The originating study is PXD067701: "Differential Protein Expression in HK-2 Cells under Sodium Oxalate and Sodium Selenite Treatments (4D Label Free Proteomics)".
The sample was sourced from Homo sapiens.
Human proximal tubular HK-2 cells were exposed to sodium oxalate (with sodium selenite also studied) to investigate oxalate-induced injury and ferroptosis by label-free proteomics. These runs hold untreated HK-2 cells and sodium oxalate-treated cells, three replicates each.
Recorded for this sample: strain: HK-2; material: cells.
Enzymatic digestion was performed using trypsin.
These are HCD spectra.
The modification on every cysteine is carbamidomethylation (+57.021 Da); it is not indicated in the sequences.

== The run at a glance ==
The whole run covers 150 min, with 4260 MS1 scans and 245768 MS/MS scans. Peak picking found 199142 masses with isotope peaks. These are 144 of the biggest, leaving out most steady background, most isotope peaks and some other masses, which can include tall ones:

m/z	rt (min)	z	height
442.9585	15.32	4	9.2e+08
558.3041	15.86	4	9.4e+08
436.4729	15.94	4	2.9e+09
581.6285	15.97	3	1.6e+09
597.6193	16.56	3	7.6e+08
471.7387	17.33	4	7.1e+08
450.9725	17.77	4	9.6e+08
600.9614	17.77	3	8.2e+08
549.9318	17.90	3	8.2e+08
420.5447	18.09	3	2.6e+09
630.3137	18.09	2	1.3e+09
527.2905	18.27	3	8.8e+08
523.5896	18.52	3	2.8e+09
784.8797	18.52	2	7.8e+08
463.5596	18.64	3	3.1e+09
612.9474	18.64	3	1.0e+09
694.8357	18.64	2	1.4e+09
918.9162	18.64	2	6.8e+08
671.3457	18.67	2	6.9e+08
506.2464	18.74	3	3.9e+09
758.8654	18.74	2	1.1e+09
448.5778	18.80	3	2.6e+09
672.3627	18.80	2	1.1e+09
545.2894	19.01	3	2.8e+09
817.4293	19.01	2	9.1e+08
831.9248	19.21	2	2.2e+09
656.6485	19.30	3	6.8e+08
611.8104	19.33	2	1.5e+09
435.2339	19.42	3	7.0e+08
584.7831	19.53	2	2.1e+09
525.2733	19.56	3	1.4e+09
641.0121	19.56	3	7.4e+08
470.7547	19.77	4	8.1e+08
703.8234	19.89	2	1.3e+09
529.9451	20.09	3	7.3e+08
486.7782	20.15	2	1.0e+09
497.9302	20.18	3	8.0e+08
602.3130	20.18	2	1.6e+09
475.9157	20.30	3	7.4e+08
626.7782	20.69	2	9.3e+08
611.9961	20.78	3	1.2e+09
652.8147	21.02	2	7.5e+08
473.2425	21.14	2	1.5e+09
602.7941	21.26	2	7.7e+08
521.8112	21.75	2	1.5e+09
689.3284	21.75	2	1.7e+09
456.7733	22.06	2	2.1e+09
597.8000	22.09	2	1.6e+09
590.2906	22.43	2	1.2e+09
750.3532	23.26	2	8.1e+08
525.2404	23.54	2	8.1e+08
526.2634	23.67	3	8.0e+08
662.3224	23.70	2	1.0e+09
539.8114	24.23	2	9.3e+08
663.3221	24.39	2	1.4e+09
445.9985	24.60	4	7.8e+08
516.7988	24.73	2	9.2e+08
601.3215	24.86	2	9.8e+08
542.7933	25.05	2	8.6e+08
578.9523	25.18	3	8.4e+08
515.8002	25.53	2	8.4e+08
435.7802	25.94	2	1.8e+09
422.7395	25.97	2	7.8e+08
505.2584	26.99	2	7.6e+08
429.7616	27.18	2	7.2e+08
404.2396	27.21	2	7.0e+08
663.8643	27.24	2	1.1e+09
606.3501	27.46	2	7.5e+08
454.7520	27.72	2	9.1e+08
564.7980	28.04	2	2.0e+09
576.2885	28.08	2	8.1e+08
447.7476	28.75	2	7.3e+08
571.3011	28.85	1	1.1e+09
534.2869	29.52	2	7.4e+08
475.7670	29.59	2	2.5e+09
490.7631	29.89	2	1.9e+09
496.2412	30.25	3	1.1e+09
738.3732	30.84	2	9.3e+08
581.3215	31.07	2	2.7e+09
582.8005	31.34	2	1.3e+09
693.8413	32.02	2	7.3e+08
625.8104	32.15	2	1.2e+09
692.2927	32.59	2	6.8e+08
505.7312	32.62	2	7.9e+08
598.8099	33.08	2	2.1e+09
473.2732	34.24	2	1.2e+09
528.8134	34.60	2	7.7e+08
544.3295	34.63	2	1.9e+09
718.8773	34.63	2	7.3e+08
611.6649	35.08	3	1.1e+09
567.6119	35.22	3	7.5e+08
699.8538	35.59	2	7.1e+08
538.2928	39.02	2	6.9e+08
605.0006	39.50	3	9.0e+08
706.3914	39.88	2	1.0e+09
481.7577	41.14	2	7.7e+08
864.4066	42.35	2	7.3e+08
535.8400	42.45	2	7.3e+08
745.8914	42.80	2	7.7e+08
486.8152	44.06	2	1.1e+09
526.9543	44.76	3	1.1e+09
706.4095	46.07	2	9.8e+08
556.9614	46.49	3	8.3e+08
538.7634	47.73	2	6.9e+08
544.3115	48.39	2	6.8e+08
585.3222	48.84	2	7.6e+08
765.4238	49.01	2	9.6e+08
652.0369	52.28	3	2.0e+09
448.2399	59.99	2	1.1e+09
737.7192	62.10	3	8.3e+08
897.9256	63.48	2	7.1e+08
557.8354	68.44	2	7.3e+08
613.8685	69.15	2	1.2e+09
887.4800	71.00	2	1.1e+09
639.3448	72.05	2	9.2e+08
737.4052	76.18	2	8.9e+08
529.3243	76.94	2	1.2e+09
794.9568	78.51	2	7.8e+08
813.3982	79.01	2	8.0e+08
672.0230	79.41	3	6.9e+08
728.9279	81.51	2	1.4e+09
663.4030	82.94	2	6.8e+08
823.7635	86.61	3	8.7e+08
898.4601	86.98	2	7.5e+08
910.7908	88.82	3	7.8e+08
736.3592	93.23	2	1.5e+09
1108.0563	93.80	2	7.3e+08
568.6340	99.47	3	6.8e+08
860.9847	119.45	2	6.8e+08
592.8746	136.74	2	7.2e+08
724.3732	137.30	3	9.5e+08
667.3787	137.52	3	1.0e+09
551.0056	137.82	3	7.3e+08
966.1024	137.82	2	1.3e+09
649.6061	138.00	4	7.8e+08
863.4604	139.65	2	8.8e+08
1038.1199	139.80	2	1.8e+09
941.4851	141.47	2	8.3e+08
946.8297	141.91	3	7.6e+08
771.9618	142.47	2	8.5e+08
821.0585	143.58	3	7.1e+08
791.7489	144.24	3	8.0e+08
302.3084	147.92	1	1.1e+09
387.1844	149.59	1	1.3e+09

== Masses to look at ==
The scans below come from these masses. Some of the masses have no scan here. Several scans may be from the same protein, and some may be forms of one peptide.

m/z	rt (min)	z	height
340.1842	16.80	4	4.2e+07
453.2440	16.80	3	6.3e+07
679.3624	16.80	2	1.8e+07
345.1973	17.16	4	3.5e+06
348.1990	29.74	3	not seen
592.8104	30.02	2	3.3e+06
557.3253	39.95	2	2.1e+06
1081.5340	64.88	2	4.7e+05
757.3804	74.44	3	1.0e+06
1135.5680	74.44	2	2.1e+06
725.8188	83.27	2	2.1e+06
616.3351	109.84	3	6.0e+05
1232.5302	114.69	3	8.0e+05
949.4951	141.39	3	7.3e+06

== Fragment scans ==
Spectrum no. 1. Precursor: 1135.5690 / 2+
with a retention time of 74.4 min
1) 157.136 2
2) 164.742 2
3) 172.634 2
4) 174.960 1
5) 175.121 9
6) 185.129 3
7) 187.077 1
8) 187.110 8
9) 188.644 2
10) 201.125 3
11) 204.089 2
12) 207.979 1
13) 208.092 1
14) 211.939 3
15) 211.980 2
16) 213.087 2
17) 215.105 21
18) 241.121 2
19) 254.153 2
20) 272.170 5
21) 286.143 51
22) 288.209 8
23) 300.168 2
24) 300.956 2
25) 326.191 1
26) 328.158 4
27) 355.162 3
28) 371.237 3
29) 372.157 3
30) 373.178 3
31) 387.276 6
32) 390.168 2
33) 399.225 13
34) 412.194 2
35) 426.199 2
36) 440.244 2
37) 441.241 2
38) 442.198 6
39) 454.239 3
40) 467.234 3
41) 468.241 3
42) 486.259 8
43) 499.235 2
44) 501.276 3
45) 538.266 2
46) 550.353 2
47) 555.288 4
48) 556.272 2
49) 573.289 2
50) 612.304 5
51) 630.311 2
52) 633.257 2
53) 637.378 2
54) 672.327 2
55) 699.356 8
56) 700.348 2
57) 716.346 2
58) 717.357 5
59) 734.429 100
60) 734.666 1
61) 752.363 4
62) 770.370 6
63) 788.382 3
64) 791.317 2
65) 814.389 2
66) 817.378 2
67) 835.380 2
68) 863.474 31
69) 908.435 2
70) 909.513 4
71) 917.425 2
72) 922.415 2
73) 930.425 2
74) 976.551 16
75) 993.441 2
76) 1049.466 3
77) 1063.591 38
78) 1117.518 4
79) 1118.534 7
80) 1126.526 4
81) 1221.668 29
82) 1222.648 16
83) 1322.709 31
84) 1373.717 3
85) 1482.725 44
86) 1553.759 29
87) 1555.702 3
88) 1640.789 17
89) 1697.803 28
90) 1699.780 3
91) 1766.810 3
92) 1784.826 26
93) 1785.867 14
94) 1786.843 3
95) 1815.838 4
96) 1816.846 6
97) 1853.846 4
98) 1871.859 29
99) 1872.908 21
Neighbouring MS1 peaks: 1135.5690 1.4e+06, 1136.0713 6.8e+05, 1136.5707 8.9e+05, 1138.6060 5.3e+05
Annotated peaks: 734.429 y6, 286.143 b3, 1482.725 y13, 1063.591 y9, 863.474 y7, 1322.709 y12, 1221.668 y11, 1871.859 y18, 1553.759 y14, 1697.803 y16, 1784.826 y17, 215.105 b2, 1640.789 y15, 976.551 y8, 399.225 b4, 175.121 y1, 486.259 b5, 187.110 a2, 288.209 y2, 770.370 b9-H2O, 387.276 y3, 612.304 b7-H2O, 717.357 b8, 1126.526 parent-H2O++, 555.288 b6-H2O, 1853.846 y18-H2O, 788.382 b9, 468.241 b5-H2O, 1049.466 b11, 1766.810 y17-H2O, 201.125 int(LS), 185.129 int(AL), 637.378 y5, 630.311 b7, 573.289 b6, 157.136 int(AL-CO)
Likeliest peptide: DVALSSGSACTSASLEPSYVLR 0.99
From: Cysteine desulfurase (NFS1, Q9Y697)

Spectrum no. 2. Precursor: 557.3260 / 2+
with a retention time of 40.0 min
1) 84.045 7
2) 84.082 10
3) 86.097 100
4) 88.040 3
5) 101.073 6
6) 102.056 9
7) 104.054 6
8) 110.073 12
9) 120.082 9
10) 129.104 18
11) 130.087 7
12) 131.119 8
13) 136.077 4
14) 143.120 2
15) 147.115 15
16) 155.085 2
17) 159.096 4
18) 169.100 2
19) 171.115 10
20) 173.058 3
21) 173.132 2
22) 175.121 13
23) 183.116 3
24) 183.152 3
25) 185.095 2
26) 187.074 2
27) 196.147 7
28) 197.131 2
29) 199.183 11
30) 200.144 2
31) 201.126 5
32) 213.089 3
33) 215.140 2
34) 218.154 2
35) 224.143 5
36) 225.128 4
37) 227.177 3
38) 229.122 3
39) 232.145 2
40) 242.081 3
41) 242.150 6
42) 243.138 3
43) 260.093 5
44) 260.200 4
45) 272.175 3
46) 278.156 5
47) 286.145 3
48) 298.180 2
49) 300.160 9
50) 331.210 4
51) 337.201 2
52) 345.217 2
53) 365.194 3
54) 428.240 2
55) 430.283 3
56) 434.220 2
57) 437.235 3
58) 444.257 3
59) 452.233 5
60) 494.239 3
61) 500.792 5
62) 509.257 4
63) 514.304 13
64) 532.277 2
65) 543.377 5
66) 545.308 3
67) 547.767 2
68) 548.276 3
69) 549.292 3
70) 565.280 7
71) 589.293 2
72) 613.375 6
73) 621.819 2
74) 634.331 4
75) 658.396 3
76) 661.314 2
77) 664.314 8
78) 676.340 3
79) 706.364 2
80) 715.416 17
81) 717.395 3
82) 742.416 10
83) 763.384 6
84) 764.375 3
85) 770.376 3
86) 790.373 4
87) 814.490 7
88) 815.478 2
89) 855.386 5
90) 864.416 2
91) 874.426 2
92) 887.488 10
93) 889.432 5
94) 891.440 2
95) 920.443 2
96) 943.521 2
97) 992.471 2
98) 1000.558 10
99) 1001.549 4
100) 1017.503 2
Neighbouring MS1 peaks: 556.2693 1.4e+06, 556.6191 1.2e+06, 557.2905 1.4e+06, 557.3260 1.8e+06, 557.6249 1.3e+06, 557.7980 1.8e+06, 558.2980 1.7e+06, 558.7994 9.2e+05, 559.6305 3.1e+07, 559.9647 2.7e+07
Annotated peaks: 86.097 imm. L/I, 715.416 y7, 175.121 y1, 171.115 b2, 1000.558 y10, 300.160 b3, 102.056 imm. E, 814.490 y8, 84.045 imm. E-H2O, 543.377 y5, 331.210 y3, 658.396 y6, 430.283 y4, 88.040 imm. D, 286.145 int(GEV), 943.521 y9, 232.145 y2, 143.120 a2
Likeliest peptide: IGEVGDIVVGR 0.99
From: Exosome complex component RRP4 (EXOSC2, Q13868)

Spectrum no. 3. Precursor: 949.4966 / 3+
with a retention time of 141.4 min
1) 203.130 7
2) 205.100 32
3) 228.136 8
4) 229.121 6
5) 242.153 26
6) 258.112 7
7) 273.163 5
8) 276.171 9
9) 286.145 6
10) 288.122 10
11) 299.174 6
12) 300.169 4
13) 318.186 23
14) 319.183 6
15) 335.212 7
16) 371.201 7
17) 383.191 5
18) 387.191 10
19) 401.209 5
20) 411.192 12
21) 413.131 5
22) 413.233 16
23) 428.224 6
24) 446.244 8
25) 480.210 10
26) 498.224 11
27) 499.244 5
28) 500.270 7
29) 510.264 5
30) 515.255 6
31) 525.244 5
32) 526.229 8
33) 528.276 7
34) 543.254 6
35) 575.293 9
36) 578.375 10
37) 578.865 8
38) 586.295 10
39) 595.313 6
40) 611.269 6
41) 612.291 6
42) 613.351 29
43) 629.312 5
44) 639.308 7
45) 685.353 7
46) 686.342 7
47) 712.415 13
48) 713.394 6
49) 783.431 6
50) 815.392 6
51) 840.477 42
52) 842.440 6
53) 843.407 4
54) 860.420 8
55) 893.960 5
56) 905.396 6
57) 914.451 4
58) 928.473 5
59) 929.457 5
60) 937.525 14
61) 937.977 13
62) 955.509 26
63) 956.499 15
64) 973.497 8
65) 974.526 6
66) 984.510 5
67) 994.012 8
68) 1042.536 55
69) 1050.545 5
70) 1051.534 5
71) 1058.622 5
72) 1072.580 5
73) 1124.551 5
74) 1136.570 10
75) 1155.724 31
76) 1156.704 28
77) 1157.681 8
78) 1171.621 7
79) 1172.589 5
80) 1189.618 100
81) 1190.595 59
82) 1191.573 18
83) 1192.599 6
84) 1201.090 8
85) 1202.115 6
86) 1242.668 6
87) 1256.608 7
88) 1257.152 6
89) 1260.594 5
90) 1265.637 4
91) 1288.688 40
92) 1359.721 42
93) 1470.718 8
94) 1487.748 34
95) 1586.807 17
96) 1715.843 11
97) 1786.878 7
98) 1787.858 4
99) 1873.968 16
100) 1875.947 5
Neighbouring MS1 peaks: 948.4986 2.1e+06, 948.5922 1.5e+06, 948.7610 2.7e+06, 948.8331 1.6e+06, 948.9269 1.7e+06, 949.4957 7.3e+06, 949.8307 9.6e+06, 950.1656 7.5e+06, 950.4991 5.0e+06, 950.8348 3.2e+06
Annotated peaks: 1189.618 y11, 1042.536 y10, 1359.721 y13, 840.477 y8, 1288.688 y12, 1487.748 b14, 205.100 b2, 613.351 y5, 242.153 int(LQ), 955.509 y9, 318.186 b3, 1586.807 y15, 1873.968 y18, 413.233 y3, 956.499 b9-NH3, 712.415 y6, 1715.843 y16, 288.122 int(SAE), 387.191 int(SAEV), 1136.570 y22++, 586.295 y11-H2O++, 276.171 y2, 575.293 b5, 994.012 y19++, 446.244 b4, 1470.718 b14-NH3, 1201.090 y23++, 860.420 b8, 973.497 b9, 228.136 int(VQ), 258.112 int(QE), 1256.608 y24-NH3++, 1786.878 y17, 1192.599 y23-NH3++, 595.313 y11++, 229.121 int(DL), 428.224 b4-H2O, 299.174 int(VQA), 286.145 int(GDL), 1172.589 y11-NH3, 401.209 int(ISAE), 1050.545 y20++, 928.473 y18-H2O++, 893.960 y17++, 1260.594 b12, 1787.858 b17-NH3, 843.407 b8-NH3, 300.169 b3-H2O
Likeliest peptide: GFLQEGDLISAEVQAVFSDGAVSLHTR 0.99
From: Exosome complex component RRP4 (EXOSC2, Q13868)

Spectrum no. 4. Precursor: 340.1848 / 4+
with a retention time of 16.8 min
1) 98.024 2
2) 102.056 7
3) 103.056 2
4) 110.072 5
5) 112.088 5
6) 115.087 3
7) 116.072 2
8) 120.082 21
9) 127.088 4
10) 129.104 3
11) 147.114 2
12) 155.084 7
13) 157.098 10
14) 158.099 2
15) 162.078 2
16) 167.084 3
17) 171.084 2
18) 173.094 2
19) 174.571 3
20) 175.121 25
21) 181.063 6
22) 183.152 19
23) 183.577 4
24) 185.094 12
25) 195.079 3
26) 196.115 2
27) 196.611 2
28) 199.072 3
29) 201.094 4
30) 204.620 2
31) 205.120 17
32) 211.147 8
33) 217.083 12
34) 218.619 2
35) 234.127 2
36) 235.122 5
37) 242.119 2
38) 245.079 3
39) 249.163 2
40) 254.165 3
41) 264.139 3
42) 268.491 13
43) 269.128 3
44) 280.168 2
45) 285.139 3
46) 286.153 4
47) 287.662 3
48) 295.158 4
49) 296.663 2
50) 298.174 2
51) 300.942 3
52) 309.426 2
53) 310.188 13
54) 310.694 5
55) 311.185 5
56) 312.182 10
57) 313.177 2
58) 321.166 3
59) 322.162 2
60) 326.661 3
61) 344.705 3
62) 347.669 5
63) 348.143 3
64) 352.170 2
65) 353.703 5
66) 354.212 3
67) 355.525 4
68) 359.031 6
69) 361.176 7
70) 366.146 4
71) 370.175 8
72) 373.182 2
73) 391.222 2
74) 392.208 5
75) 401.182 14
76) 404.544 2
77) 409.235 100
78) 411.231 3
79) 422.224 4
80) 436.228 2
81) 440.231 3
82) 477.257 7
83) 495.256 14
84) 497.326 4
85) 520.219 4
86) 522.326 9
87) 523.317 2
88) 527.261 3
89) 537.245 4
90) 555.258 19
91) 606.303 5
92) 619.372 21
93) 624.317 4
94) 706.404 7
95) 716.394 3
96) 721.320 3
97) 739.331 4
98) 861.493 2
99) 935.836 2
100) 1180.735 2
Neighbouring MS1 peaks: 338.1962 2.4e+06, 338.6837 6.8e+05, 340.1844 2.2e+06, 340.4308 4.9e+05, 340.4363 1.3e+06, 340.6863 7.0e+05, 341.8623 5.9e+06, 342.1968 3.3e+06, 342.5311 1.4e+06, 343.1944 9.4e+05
Annotated peaks: 409.235 y3, 175.121 y1, 619.372 y5, 183.152 int(PL-CO), 555.258 b5, 205.120 y3++, 401.182 b3, 310.188 y5++, 268.491 y7+++, 185.094 int(PS), 217.083 a2, 312.182 y2, 157.098 int(PS-CO), 522.326 y4, 211.147 int(PL), 370.175 b7++, 361.176 b7-H2O++, 706.404 y6, 155.084 int(PG), 102.056 imm. E, 353.703 y6++, 235.122 int(PH), 112.088 imm. R-NH3, 110.072 imm. H, 311.185 int(RPG), 392.208 y3-NH3, 127.088 int(PG-CO), 286.153 int(ER), 201.094 b3++, 295.158 y2-NH3, 422.224 y8-NH3++, 537.245 b5-H2O, 326.661 b6++, 440.231 int(ERPG), 254.165 int(RP), 245.079 b2, 167.084 int(PS-H2O), 527.261 a5, 269.128 b5-H2O++, 344.705 y6-H2O++, 373.182 a3, 196.611 y3-NH3++, 391.222 y3-H2O
Likeliest peptide: DERPGPSPLPHR 0.99
From: U1 small nuclear ribonucleoprotein 70 kDa (SNRNP70, P08621)

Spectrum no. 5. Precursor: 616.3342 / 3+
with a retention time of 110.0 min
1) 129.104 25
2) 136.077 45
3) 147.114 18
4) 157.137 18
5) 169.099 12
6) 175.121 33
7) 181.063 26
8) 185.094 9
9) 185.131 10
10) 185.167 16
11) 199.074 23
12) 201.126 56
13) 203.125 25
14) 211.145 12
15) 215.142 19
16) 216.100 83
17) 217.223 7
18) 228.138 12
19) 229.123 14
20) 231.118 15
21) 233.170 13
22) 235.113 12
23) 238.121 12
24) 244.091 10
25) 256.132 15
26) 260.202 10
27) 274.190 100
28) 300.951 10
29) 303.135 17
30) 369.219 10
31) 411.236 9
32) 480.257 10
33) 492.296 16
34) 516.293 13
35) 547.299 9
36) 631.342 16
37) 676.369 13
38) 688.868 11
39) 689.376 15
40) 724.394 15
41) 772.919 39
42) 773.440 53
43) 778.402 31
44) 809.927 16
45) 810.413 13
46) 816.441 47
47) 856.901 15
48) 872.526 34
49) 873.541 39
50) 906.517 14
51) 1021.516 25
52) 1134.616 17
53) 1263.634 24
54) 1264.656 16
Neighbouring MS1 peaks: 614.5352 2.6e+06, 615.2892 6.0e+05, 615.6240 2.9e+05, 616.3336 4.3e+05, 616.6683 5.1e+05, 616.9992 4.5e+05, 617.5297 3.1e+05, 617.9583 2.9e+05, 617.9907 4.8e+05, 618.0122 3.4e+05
Annotated peaks: 274.190 y2, 216.100 b2, 816.441 y14++, 772.919 y13++, 175.121 y1, 778.402 y6, 1021.516 y8, 1263.634 y10, 199.074 b2-NH3, 303.135 b3, 1134.616 y9, 631.342 y5, 689.376 y11++ isotope, 256.132 int(SPA), 724.394 y12++, 906.517 y7, 238.121 int(SPA-H2O), 688.868 y11++, 185.094 int(SP)
Likeliest peptide: SQSPALELDKFLEDVR 0.99
From: Nuclear receptor-binding protein (NRBP1, Q9UHY1)

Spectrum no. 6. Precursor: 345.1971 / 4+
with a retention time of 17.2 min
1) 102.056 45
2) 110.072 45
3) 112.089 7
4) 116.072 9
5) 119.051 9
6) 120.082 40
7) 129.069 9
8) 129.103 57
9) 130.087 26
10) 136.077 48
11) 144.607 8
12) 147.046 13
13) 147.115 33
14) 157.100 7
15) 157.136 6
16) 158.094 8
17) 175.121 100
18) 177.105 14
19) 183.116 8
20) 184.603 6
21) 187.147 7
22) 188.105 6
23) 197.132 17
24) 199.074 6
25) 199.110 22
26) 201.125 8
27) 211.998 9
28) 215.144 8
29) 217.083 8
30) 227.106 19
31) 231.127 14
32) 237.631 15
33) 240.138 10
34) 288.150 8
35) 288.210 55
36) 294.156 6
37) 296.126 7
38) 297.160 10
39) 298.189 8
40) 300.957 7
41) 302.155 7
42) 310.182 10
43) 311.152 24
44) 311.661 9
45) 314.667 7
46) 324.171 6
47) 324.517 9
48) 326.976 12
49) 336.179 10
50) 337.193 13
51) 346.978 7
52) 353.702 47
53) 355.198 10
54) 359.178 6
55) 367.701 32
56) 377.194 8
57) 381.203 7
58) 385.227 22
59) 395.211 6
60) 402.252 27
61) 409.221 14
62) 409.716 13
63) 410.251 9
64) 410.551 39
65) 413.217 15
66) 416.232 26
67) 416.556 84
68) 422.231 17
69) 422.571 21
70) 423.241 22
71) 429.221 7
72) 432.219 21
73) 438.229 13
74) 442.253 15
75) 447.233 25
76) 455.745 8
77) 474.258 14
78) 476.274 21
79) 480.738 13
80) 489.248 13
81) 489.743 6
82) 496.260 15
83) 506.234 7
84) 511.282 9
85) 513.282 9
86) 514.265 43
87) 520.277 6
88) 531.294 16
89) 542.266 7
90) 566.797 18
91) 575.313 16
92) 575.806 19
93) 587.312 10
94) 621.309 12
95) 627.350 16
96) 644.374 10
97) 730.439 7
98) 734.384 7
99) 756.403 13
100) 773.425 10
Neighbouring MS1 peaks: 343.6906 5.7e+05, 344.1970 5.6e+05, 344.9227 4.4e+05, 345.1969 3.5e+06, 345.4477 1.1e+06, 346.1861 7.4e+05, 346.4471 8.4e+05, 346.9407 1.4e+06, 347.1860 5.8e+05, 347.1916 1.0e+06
Annotated peaks: 175.121 y1, 288.210 y2, 110.072 imm. H, 102.056 imm. E, 514.265 y4-NH3, 367.701 b6++, 402.252 y3, 447.233 y7-NH3++, 385.227 y3-NH3, 575.806 y9-NH3++, 422.231 y10+++, 627.350 y5-NH3, 531.294 y4, 575.313 y9-H2O++, 756.403 y6-NH3, 621.309 int(PEKHE), 644.374 y5, 773.425 y6, 513.282 y4-H2O, 511.282 y8-NH3++, 455.745 y7++, 158.094 y1-NH3, 144.607 y2++, 377.194 int(EKH-H2O), 112.089 imm. R-NH3, 734.384 b6, 395.211 int(EKH)
Likeliest peptide: LPEKHEIENLR 0.99
From: Inverted formin-2 (INF2, Q27J81)

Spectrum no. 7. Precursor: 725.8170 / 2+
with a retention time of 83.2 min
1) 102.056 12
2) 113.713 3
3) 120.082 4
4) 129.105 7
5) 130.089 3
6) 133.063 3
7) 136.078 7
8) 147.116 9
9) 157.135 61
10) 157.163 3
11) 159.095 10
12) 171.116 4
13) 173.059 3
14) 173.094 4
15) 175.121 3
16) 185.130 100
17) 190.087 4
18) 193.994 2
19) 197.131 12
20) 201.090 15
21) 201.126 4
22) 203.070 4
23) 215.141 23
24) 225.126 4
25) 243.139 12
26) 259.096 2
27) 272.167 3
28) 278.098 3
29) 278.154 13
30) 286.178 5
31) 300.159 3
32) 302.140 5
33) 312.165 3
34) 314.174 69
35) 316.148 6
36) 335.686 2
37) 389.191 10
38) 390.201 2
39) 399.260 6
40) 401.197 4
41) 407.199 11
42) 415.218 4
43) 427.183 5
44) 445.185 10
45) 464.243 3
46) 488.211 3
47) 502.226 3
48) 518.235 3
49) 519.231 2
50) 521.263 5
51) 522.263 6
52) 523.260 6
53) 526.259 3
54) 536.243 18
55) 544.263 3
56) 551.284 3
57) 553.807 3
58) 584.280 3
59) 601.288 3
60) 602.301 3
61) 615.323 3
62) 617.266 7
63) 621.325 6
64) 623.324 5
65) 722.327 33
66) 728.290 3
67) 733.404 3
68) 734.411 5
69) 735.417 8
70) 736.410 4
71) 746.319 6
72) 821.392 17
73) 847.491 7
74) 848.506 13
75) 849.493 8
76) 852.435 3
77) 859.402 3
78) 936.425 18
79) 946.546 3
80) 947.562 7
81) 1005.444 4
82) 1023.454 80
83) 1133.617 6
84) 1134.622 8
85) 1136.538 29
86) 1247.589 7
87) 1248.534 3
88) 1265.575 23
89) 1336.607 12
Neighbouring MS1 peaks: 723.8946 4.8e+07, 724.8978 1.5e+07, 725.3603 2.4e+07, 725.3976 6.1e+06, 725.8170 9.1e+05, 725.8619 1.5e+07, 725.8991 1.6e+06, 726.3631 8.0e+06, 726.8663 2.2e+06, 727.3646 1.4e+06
Annotated peaks: no assignments
Likeliest peptide: none found

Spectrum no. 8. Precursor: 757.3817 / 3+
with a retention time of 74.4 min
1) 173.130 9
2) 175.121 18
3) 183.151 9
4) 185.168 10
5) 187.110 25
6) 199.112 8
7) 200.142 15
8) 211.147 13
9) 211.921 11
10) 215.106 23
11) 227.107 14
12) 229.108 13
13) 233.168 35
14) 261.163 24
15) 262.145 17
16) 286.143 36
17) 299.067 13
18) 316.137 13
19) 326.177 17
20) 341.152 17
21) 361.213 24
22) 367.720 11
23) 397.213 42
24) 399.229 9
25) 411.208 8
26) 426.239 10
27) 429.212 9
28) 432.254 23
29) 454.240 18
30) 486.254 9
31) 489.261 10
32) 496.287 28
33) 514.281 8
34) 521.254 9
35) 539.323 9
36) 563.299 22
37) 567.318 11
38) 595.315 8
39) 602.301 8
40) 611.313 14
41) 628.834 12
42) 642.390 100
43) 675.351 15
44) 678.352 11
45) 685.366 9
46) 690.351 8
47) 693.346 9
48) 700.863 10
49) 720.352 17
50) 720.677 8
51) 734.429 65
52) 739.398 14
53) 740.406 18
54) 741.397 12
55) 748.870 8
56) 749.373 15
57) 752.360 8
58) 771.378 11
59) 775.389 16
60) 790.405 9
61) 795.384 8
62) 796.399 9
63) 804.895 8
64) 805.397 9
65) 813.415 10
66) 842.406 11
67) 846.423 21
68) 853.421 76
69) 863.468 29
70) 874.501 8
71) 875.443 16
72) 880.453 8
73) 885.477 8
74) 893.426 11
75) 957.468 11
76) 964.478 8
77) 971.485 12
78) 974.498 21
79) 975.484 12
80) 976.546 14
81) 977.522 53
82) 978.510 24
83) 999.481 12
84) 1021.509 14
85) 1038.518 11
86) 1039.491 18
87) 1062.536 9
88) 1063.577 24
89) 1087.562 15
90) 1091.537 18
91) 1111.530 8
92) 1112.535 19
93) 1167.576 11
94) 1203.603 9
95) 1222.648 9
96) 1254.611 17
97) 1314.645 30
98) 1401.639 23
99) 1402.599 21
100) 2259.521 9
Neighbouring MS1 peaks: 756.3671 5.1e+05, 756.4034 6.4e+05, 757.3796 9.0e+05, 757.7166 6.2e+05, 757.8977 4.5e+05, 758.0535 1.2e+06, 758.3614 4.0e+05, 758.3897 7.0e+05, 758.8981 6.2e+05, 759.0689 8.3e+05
The same neutral mass as scan 1, in a different charge state and at about the same time. The peaks in common include scan 1's b3, b4, b5, y1, y6, y7, y8 and y9.
Annotated peaks: 734.429 y6, 286.143 b3, 863.468 y7, 187.110 a2, 1063.577 y9, 215.106 b2, 846.423 y7-NH3, 175.121 y1, 976.546 y8, 367.720 y6++, 399.229 b4, 486.254 b5
Likeliest peptide: DVALSSGSACTSASLEPSYVLR 0.90
From: Cysteine desulfurase (NFS1, Q9Y697)

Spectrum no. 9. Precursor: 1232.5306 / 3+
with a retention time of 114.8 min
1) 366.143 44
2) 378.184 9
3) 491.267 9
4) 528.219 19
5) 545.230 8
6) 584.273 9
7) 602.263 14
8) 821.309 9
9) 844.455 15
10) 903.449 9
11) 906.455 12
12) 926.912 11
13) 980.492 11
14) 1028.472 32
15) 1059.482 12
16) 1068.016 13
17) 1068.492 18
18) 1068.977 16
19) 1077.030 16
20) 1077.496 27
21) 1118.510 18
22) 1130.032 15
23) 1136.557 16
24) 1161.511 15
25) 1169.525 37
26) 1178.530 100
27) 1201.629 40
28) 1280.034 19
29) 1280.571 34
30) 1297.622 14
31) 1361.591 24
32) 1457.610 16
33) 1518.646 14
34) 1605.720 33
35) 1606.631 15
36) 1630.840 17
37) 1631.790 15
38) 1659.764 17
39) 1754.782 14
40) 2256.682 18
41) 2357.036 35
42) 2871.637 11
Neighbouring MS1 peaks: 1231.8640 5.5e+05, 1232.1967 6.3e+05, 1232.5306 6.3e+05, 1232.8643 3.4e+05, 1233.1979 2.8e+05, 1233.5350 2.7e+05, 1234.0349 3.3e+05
Annotated peaks: no assignments
Likeliest peptide: unidentified

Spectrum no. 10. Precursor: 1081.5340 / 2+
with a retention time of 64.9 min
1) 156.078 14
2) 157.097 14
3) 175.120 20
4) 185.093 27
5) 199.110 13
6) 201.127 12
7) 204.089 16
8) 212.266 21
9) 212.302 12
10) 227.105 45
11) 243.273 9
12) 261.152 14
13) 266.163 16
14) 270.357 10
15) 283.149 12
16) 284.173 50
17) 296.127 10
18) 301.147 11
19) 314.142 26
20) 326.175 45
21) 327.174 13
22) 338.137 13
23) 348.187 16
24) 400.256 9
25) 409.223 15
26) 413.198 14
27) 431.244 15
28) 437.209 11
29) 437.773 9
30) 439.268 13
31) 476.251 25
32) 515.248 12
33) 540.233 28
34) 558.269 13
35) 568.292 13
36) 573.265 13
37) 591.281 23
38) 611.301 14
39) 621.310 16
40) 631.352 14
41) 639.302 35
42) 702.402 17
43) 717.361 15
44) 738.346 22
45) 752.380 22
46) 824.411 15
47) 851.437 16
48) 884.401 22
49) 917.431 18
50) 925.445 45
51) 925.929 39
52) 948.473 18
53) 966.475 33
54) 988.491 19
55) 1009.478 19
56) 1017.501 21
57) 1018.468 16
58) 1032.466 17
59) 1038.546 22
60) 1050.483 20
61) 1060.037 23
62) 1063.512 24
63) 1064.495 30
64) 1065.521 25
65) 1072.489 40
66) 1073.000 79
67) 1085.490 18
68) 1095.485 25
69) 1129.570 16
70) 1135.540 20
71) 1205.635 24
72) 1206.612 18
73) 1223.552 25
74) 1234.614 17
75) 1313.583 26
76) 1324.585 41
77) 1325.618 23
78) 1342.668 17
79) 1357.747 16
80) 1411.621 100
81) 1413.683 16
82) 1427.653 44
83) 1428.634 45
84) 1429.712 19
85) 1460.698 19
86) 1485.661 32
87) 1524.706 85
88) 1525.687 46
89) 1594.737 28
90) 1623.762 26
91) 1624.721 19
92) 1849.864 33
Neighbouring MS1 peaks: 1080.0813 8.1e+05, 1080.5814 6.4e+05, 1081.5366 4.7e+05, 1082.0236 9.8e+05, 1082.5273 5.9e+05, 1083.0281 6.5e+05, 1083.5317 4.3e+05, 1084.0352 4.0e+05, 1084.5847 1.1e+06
Annotated peaks: 1073.000 parent-NH3++, 284.173 y2, 1313.583 b13, 1205.635 y10, 1429.712 y12, 1085.490 b11, 702.402 y6, 1342.668 y11, 266.163 y2-H2O, 431.244 y3, 824.411 y14++, 631.352 y5, 515.248 b6, 301.147 b4
Likeliest peptide: VSGGVDMSSHQEVFASLFHK 0.90
From: Inverted formin-2 (INF2, Q27J81)

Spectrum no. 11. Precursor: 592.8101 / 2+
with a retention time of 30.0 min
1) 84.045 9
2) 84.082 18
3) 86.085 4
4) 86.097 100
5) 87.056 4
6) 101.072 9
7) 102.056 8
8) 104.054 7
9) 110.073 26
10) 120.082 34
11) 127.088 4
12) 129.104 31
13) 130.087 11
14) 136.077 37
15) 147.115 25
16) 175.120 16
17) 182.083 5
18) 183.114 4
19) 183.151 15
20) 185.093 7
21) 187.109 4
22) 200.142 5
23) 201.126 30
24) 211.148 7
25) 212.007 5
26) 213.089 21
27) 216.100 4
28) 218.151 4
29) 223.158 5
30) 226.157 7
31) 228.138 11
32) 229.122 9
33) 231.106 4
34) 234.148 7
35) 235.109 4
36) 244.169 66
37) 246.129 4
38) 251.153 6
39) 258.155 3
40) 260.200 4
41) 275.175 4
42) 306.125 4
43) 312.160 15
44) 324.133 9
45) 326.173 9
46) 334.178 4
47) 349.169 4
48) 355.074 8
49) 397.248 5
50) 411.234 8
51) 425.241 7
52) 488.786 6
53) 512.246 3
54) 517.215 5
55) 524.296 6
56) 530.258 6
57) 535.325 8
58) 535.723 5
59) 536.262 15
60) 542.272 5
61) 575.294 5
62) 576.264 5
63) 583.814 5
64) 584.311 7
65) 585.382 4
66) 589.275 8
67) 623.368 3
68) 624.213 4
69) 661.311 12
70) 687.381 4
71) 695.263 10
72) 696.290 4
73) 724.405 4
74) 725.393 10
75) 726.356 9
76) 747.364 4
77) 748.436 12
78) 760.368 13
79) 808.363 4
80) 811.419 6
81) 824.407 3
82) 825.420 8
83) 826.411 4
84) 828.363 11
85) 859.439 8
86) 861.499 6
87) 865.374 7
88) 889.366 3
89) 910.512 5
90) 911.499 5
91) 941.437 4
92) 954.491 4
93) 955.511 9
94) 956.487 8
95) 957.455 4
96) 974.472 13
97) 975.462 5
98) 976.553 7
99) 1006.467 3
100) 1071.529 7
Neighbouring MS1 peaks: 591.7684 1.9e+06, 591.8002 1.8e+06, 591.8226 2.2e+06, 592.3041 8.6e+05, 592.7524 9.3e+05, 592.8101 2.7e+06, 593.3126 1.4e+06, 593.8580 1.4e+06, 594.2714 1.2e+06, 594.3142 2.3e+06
Annotated peaks: 86.097 imm. L/I, 244.169 y2, 129.104 y1-H2O, 147.115 y1, 84.082 imm. K-NH3, 312.160 int(PDV), 536.262 y10++, 183.151 a2, 974.472 y9, 760.368 y7, 661.311 y6, 130.087 y1-NH3, 326.173 b3, 859.439 y8, 104.054 imm. M, 226.157 y2-H2O, 1071.529 y10, 211.148 b2, 425.241 b4, 530.258 y5, 397.248 a4, 957.455 y9-NH3, 87.056 imm. N, 826.411 b8, 941.437 b9, 512.246 y5-H2O
Likeliest peptide: LPDVVMNGDPK 0.99
From: Cysteine desulfurase (NFS1, Q9Y697)

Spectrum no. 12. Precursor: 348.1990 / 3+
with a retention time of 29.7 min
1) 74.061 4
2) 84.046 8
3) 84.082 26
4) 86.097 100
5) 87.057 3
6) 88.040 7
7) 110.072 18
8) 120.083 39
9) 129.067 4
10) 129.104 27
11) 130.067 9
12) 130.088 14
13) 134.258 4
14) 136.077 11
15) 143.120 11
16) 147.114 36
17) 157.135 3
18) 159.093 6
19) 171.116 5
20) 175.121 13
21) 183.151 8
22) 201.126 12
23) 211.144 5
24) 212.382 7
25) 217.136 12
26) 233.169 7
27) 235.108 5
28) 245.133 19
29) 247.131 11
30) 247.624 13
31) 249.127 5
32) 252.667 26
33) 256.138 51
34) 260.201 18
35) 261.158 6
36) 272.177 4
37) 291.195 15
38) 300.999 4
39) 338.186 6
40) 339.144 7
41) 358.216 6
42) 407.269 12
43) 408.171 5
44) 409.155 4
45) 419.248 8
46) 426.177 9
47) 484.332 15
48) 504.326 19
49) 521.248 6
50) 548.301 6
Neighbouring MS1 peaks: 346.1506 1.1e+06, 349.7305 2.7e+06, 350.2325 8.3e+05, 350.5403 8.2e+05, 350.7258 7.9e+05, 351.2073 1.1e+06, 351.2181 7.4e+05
Annotated peaks: 86.097 imm. L/I, 120.083 imm. F, 147.114 y1, 129.104 y1-H2O, 252.667 y4++, 84.082 imm. K-NH3, 504.326 y4, 245.133 int(PF), 110.072 imm. H, 260.201 y2, 130.088 y1-NH3, 217.136 int(PF-CO), 201.126 int(SL), 407.269 y3, 426.177 b4, 183.151 int(LP-CO), 339.144 b3, 338.186 int(HSL), 358.216 int(LPF), 521.248 b5-H2O, 408.171 b4-H2O, 211.144 int(LP), 409.155 b4-NH3, 74.061 y1++, 87.057 imm. N
Likeliest peptide: SNHSLPFLK 0.99
From: Protein transport protein Sec16A (SEC16A, O15027)

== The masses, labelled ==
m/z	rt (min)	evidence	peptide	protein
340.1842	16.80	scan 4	DERPGPSPLPHR	SNRNP70
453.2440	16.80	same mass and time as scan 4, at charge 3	DERPGPSPLPHR	SNRNP70
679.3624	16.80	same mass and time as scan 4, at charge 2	DERPGPSPLPHR	SNRNP70
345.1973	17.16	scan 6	LPEKHEIENLR	INF2
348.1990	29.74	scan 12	SNHSLPFLK	SEC16A
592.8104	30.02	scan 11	LPDVVMNGDPK	NFS1
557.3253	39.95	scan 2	IGEVGDIVVGR	EXOSC2
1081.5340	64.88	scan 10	VSGGVDMSSHQEVFASLFHK	INF2
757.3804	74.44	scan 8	DVALSSGSACTSASLEPSYVLR	NFS1
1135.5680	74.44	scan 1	DVALSSGSACTSASLEPSYVLR	NFS1
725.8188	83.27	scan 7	unlabelled	-
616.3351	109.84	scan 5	SQSPALELDKFLEDVR	NRBP1
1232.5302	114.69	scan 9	unlabelled	-
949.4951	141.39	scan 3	GFLQEGDLISAEVQAVFSDGAVSLHTR	EXOSC2

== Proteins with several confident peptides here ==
- Scans 1, 8 and 11: 2 peptides of Cysteine desulfurase (NFS1, Q9Y697). These scans cover residues 337-347 and 372-393 of its 457 residues.
- Scans 2 and 3: 2 peptides of Exosome complex component RRP4 (EXOSC2, Q13868). These scans cover residues 77-87 and 133-159 of its 293 residues.
- Scans 6 and 10: 2 peptides of Inverted formin-2 (INF2, Q27J81). These scans cover residues 262-281 and 679-689 of its 1249 residues.